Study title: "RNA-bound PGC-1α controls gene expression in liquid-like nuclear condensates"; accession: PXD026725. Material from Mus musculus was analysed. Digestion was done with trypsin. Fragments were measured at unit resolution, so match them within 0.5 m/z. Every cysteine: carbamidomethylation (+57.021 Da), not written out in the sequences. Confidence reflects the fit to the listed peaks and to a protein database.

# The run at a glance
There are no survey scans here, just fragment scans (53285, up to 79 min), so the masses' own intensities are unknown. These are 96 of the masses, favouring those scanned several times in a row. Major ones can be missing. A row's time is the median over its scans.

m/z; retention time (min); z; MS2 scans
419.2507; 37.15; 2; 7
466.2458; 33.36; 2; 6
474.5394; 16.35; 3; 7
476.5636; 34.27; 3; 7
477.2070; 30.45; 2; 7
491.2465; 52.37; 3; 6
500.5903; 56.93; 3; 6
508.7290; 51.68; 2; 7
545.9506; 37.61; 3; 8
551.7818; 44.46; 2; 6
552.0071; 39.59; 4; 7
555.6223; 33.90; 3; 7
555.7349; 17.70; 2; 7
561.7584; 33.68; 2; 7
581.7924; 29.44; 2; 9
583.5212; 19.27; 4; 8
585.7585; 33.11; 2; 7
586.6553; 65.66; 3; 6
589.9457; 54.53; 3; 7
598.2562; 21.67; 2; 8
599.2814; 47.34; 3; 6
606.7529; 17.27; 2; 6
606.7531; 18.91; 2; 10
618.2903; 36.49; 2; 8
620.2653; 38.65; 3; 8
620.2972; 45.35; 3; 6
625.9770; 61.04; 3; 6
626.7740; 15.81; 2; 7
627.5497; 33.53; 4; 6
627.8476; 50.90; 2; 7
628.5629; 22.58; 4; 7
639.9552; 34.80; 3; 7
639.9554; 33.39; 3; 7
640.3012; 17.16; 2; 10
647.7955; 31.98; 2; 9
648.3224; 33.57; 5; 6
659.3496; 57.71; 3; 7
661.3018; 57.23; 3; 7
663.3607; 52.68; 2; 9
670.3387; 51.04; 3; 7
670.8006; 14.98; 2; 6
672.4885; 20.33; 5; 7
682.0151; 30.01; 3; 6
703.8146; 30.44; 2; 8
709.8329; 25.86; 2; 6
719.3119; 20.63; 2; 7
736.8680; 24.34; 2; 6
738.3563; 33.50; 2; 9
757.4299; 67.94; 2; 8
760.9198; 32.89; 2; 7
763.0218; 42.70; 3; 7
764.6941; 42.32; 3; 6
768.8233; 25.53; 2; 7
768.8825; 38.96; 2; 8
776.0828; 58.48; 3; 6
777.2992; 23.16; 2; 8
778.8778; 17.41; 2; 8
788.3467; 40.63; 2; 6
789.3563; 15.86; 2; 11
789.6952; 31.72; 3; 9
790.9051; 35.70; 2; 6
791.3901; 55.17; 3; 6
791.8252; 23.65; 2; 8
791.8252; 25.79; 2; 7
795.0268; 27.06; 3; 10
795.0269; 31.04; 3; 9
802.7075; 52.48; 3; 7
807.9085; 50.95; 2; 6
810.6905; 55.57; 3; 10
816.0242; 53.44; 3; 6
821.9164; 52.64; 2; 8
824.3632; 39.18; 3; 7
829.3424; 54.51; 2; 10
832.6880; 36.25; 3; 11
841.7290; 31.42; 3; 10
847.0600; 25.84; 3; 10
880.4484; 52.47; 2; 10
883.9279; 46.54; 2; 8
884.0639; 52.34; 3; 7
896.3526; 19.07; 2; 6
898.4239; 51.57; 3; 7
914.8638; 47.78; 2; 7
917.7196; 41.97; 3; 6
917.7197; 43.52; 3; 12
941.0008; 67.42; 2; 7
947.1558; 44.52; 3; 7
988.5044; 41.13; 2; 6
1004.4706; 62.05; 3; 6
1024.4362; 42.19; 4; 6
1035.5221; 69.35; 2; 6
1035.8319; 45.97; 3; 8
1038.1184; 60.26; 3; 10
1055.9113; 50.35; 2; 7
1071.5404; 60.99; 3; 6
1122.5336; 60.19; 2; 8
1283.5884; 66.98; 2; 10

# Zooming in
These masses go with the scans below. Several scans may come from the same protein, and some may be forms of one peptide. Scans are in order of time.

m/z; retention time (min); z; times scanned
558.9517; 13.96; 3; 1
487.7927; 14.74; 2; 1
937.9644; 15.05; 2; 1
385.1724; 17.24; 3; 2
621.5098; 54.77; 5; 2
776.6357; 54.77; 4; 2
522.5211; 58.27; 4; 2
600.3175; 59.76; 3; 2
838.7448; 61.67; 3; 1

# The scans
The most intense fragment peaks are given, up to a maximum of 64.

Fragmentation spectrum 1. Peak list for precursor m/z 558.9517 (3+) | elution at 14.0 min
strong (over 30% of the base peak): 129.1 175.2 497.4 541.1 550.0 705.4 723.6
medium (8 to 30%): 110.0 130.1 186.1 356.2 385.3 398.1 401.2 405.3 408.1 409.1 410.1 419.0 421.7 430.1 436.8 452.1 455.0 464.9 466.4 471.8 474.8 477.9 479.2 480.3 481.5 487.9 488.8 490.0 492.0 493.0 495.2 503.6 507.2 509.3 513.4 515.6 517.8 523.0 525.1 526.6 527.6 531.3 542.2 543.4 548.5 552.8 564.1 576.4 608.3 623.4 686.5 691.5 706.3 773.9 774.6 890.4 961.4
Possible identities:
#1 KTAEAGGVAGKGQDGSGGK (0.90)
Protein: Poly [ADP-ribose] polymerase 1 (Parp1, P11103)
Ion assignments: 129.1 y(1)-H2O, 723.6 y(17)++, 705.4 y(8), 961.4 y(11), 481.5 y(11)++, 405.3 y(5), 890.4 y(10), 706.3 y(8) isotope, 623.4 y(15)++, 430.1 b(4), 421.7 b(10)++, 773.9 y(18)++

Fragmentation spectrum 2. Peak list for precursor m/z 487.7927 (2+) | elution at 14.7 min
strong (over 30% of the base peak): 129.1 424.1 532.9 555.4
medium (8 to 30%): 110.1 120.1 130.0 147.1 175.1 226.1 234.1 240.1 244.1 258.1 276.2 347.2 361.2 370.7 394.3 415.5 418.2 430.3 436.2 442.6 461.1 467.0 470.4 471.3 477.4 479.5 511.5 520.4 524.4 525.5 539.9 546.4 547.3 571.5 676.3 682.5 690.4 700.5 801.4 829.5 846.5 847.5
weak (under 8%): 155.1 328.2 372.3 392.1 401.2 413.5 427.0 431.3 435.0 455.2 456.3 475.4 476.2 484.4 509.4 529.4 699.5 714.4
Possible identities:
#1 KFQAQKPK (0.99)
Protein: Leydig cell tumor 10 kDa protein homolog (D8Ertd738e, Q8R1F0)
Ion assignments: 129.1 y(1)-H2O, 424.1 y(7)++, 147.1 y(1), 244.1 y(2), 846.5 y(7), 120.1 immonium F, 571.5 y(5), 276.2 b(2), 258.1 b(2)-H2O, 226.1 y(2)-H2O, 699.5 y(6), 372.3 y(3), 714.4 b(6)-NH3, 475.4 b(4)

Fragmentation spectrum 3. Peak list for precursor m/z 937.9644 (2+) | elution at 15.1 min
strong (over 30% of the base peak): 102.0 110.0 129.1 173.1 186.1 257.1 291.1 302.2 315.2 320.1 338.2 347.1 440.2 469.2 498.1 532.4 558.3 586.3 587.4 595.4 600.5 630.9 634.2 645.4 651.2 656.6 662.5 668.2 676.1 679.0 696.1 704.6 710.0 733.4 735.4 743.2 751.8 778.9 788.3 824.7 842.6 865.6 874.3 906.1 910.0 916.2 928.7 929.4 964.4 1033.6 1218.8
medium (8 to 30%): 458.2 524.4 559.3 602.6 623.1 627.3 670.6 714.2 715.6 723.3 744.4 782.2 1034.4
Possible identities:
#1 TAEAGGVAGKGQDGSGGKAEK (0.99)
Protein: Poly [ADP-ribose] polymerase 1 (Parp1, P11103)
Ion assignments: 173.1 b(2), 733.4 y(8), 1033.6 y(11), 645.4 y(14)++, 302.2 b(3), 469.2 b(6)-H2O, 347.1 y(3), 1218.8 y(13), 532.4 y(5), 586.3 b(7), 723.3 y(16)++, 458.2 y(4)-NH3, 714.2 b(9) or y(16)-H2O++

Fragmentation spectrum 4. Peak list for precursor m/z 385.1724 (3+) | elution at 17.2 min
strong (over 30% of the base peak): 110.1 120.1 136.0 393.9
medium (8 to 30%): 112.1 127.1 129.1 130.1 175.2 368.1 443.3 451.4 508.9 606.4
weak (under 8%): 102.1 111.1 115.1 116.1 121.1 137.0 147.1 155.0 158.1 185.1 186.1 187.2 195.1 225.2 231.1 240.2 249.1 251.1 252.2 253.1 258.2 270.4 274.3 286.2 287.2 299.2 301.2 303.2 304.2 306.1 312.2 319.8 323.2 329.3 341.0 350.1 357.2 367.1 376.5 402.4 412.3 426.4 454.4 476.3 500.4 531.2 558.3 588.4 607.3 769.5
Possible identities:
#1 HDDYYRER (0.99)
Protein: Cleavage and polyadenylation specificity factor subunit 6 (Cpsf6, Q6NVF9)
Ion assignments: 110.1 immonium H, 136.0 immonium Y, 393.9 y(5)++, 175.2 y(1), 606.4 y(4)-NH3, 508.9 y(7)++, 368.1 b(3), 451.4 y(6)++, 443.3 y(3)-NH3, 127.1 b(2)++, 304.2 y(2), 253.1 b(2), 607.3 y(4)-NH3 isotope, 531.2 b(4)

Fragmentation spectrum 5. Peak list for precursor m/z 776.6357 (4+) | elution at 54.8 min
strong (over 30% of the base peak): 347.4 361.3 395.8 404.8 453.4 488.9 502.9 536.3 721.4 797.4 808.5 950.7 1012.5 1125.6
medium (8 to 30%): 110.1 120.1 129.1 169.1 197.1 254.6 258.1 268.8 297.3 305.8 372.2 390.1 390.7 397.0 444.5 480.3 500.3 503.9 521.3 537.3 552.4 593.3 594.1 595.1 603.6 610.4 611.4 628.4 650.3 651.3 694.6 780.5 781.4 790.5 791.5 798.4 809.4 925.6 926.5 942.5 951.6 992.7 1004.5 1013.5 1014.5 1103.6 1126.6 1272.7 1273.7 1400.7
Possible identities:
#1 RELHGQSPVVTPCNKQFLSQFEMQSR (0.99)
Protein: Cleavage and polyadenylation specificity factor subunit 6 (Cpsf6, Q6NVF9)
Ion assignments: 502.9 b(9)++, 404.8 b(7)++, 1012.5 y(8), 950.7 y(15)++, 361.3 b(6)++, 453.4 b(8)++, 808.5 b(7), 797.4 y(6), 536.3 b(4), 721.4 b(6), 1125.6 y(9), 1272.7 y(10), 268.8 b(4)++, 1013.5 y(8) isotope, 521.3 y(4), 552.4 b(10)++, 1273.7 y(10) isotope, 925.6 y(7), 129.1 a(1), 593.3 b(5), 790.5 b(7)-H2O, 120.1 immonium F, 650.3 y(5), 1126.6 y(9) isotope, 1004.5 b(9), 297.3 b(5)++, 809.4 b(7) isotope, 372.2 y(3)-H2O, 1400.7 y(11), 110.1 immonium H, 390.1 y(3), 798.4 y(6) isotope, 611.4 b(16)+++, 791.5 b(7)-H2O isotope, 1103.6 b(10), 651.3 y(5) isotope, 926.5 y(7) isotope, 537.3 b(4) isotope

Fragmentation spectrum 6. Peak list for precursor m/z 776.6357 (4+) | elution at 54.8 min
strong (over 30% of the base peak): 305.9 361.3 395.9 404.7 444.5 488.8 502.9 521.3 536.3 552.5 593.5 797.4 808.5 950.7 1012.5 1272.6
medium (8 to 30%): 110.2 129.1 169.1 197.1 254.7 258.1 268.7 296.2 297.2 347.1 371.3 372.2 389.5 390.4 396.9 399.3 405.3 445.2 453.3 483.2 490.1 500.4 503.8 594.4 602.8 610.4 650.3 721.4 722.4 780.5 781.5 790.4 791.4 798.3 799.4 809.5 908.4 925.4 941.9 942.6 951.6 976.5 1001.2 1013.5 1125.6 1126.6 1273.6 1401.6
Same precursor as scan 5 and at about the same time. Recurring here: that scan's y(4), y(5), y(6), y(7), y(8), y(9), y(10) and y(15)++.
Possible identities:
#1 RELHGQSPVVTPCNKQFLSQFEMQSR (0.99)
Protein: Cleavage and polyadenylation specificity factor subunit 6 (Cpsf6, Q6NVF9)
Ion assignments: 502.9 b(9)++, 1012.5 y(8), 950.7 y(15)++, 404.7 b(7)++, 808.5 b(7), 361.3 b(6)++, 552.5 b(10)++, 593.5 b(5), 797.4 y(6), 536.3 b(4), 521.3 y(4), 1272.6 y(10), 453.3 b(8)++, 1013.5 y(8) isotope, 1273.6 y(10) isotope, 129.1 a(1), 1125.6 y(9), 268.7 b(4)++, 390.4 y(3), 721.4 b(6), 1001.2 y(16)++, 650.3 y(5), 790.4 b(7)-H2O, 798.3 y(6) isotope, 602.8 b(11)++, 925.4 y(7), 297.2 b(5)++, 809.5 b(7) isotope, 372.2 y(3)-H2O, 908.4 y(7)-NH3, 371.3 a(3), 1126.6 y(9) isotope, 110.2 immonium H, 399.3 b(3), 722.4 b(6) isotope

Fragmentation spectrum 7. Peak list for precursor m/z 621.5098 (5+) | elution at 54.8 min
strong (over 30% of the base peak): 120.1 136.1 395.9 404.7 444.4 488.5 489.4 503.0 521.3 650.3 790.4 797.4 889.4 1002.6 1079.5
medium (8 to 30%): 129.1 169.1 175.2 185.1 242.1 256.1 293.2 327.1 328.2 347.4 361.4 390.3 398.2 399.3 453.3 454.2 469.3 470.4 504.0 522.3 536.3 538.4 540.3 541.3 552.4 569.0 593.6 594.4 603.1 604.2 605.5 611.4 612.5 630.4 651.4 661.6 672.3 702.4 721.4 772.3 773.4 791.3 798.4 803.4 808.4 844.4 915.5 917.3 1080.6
Same neutral mass as scan 5, in a different charge state and at about the same time. Shared peaks include that scan's b(7)++, b(8)++, b(9)++, b(10)++, y(3), y(4), y(5) and y(6).
Possible identities:
#1 RELHGQSPVVTPCNKQFLSQFEMQSR (0.99)
Protein: Cleavage and polyadenylation specificity factor subunit 6 (Cpsf6, Q6NVF9)
Ion assignments: 503.0 b(9)++, 120.1 immonium F, 404.7 b(7)++, 797.4 y(6), 650.3 y(5), 521.3 y(4), 790.4 b(7)-H2O, 129.1 a(1), 798.4 y(6) isotope, 453.3 b(8)++, 552.4 b(10)++, 603.1 b(11)++, 651.4 y(5) isotope, 361.4 b(6)++, 399.3 b(3), 536.3 b(4), 390.3 y(3), 808.4 b(7), 522.3 y(4) isotope, 791.3 b(7)-H2O isotope, 175.2 y(1), 721.4 b(6)

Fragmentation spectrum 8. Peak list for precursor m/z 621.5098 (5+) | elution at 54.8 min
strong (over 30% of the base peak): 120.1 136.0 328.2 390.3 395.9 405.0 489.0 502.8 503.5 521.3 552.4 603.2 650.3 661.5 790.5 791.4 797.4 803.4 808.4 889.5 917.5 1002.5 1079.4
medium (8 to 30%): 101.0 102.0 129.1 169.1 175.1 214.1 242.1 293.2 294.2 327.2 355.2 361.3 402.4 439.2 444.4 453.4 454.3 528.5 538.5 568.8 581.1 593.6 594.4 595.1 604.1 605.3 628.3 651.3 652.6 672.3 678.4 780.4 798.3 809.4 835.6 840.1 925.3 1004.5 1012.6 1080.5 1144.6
The same precursor as scan 7 and at about the same time. Recurring here: scan 7's b(9)++, b(10)++, b(11)++, y(1), y(3), y(4), y(5) and y(6).
Possible identities:
#1 RELHGQSPVVTPCNKQFLSQFEMQSR (0.99)
Protein: Cleavage and polyadenylation specificity factor subunit 6 (Cpsf6, Q6NVF9)
Ion assignments: 502.8 b(9)++, 120.1 immonium F, 797.4 y(6), 405.0 b(7)++, 521.3 y(4), 650.3 y(5), 603.2 b(11)++, 552.4 b(10)++, 390.3 y(3), 808.4 b(7), 129.1 a(1), 651.3 y(5) isotope, 361.3 b(6)++, 798.3 y(6) isotope, 453.4 b(8)++, 925.3 y(7), 175.1 y(1), 1004.5 b(9), 809.4 b(7) isotope, 568.8 b(15)+++, 1012.6 y(8)

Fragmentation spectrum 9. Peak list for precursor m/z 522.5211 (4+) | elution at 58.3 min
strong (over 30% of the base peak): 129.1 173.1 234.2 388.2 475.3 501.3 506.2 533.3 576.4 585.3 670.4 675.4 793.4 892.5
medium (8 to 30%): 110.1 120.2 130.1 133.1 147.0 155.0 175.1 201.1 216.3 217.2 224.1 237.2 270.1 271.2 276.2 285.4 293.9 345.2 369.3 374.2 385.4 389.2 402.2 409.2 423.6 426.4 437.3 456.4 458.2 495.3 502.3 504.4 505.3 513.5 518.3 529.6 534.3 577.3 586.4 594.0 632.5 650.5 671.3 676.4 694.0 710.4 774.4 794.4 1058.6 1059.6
Possible identities:
#1 CKVLISSLQDCLHGIESK (0.99)
Protein: Cleavage and polyadenylation specificity factor subunit 6 (Cpsf6, Q6NVF9)
Ion assignments: 129.1 y(1)-H2O, 501.3 b(4), 506.2 b(9)-H2O++, 533.3 y(5), 670.4 y(6), 234.2 y(2), 388.2 b(3), 110.1 immonium H, 147.0 y(1), 594.0 y(10)++, 502.3 b(4) isotope, 529.6 y(9)++ or y(14)+++, 694.0 y(12)++, 1058.6 y(9), 345.2 y(3)-H2O, 671.3 y(6) isotope, 650.5 y(11)++, 534.3 y(5) isotope, 1059.6 y(9) isotope, 133.1 a(1)

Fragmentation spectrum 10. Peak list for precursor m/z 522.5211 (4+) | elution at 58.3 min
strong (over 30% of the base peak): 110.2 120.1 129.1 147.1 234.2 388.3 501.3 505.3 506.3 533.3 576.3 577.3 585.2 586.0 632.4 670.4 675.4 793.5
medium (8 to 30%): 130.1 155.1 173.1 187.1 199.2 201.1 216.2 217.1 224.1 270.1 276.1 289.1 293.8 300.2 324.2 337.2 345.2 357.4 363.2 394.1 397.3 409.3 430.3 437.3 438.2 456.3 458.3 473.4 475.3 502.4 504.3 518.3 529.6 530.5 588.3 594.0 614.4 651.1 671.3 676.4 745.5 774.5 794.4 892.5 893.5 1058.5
Same precursor as scan 9 and at about the same time. Shared peaks include that scan's b(3), b(4), y(1), y(2), y(5), y(6), y(9) and y(10)++.
Possible identities:
#1 CKVLISSLQDCLHGIESK (0.99)
Protein: Cleavage and polyadenylation specificity factor subunit 6 (Cpsf6, Q6NVF9)
Ion assignments: 129.1 y(1)-H2O, 501.3 b(4), 234.2 y(2), 110.2 immonium H, 533.3 y(5), 670.4 y(6), 147.1 y(1), 388.3 b(3), 594.0 y(10)++, 502.4 b(4) isotope, 216.2 y(2)-H2O, 345.2 y(3)-H2O, 1058.5 y(9), 614.4 b(5), 289.1 b(2), 671.3 y(6) isotope, 363.2 y(3), 529.6 y(9)++ or y(14)+++

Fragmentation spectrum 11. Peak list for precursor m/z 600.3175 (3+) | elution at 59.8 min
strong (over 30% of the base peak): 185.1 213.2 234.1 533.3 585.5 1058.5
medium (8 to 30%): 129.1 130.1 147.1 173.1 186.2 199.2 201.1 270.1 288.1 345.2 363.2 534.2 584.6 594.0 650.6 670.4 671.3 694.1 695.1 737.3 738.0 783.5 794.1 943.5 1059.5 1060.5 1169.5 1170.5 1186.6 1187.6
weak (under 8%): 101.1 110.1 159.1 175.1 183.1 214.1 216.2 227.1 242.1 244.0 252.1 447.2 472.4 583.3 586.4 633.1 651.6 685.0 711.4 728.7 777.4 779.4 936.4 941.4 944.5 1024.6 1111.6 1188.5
Against scan 9, the neutral mass is about 288.12 Da lighter. Recurring here: that scan's y(1), y(2), y(5), y(6), y(9), y(10)++, y(11)++ and y(12)++. Shifted by that mass: that scan's b(4) to 213.2 (b(2) here).
Possible identities:
#1 VLISSLQDCLHGIESK (0.99)
Protein: Cleavage and polyadenylation specificity factor subunit 6 (Cpsf6, Q6NVF9)
Ion assignments: 185.1 a(2), 213.2 b(2), 234.1 y(2), 533.3 y(5), 1058.5 y(9), 670.4 y(6), 1059.5 y(9) isotope, 650.6 y(11)++, 694.1 y(12)++, 943.5 y(8), 737.3 y(13)++, 129.1 y(1)-H2O, 345.2 y(3)-H2O, 671.3 y(6) isotope, 1186.6 y(10), 783.5 y(7) or b(14)++, 147.1 y(1), 363.2 y(3), 594.0 y(10)++, 1169.5 y(10)-NH3, 1187.6 y(10) isotope, 534.2 y(5) isotope, 1170.5 y(10)-NH3 isotope, 794.1 y(14)++, 1111.6 b(10)-H2O, 685.0 y(12)-H2O++, 944.5 y(8) isotope, 110.1 immonium H, 216.2 y(2)-H2O

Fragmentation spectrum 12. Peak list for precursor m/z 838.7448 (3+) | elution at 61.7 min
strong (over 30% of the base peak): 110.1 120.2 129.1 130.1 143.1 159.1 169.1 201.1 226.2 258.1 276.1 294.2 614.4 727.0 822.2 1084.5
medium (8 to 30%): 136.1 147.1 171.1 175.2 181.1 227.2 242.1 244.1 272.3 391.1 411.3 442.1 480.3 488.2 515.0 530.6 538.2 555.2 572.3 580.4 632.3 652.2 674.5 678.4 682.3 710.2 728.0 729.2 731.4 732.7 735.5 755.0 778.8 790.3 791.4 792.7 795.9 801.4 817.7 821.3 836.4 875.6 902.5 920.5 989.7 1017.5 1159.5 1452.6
Possible identities:
#1 VADGM(+15.99)AFGALLPCKECSGQLVFK (0.90)
Protein: Poly [ADP-ribose] polymerase 1 (Parp1, P11103)
Ion assignments: 129.1 y(1)-H2O, 120.2 immonium F, 727.0 y(12)++, 294.2 y(2), 143.1 a(2), 258.1 a(3), 276.1 y(2)-H2O, 580.4 b(12)++, 147.1 y(1), 920.5 y(8)-H2O, 1159.5 b(12), 875.6 y(15)++, 171.1 b(2), 678.4 y(11)++, 1452.6 y(12), 836.4 b(9), 652.2 y(17)+++

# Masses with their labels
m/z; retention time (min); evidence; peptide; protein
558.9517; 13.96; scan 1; KTAEAGGVAGKGQDGSGGK; Parp1
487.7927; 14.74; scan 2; KFQAQKPK; D8Ertd738e
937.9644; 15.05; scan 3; TAEAGGVAGKGQDGSGGKAEK; Parp1
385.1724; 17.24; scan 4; HDDYYRER; Cpsf6
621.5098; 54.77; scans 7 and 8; RELHGQSPVVTPCNKQFLSQFEMQSR; Cpsf6
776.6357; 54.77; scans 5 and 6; RELHGQSPVVTPCNKQFLSQFEMQSR; Cpsf6
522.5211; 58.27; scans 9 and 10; CKVLISSLQDCLHGIESK; Cpsf6
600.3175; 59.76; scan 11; VLISSLQDCLHGIESK; Cpsf6
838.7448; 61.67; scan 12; VADGM(+15.99)AFGALLPCKECSGQLVFK; Parp1

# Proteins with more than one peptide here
- Scans 1, 3 and 12: 3 peptides of Poly [ADP-ribose] polymerase 1 (Parp1, P11103). These scans cover residues 87-108 and 283-305 of its 1013 residues.
- Scans 4, 5, 6, 7, 8, 9, 10 and 11: 4 peptides of Cleavage and polyadenylation specificity factor subunit 6 (Cpsf6, Q6NVF9). These scans cover residues 147-172, 466-483 and 517-524 of its 551 residues.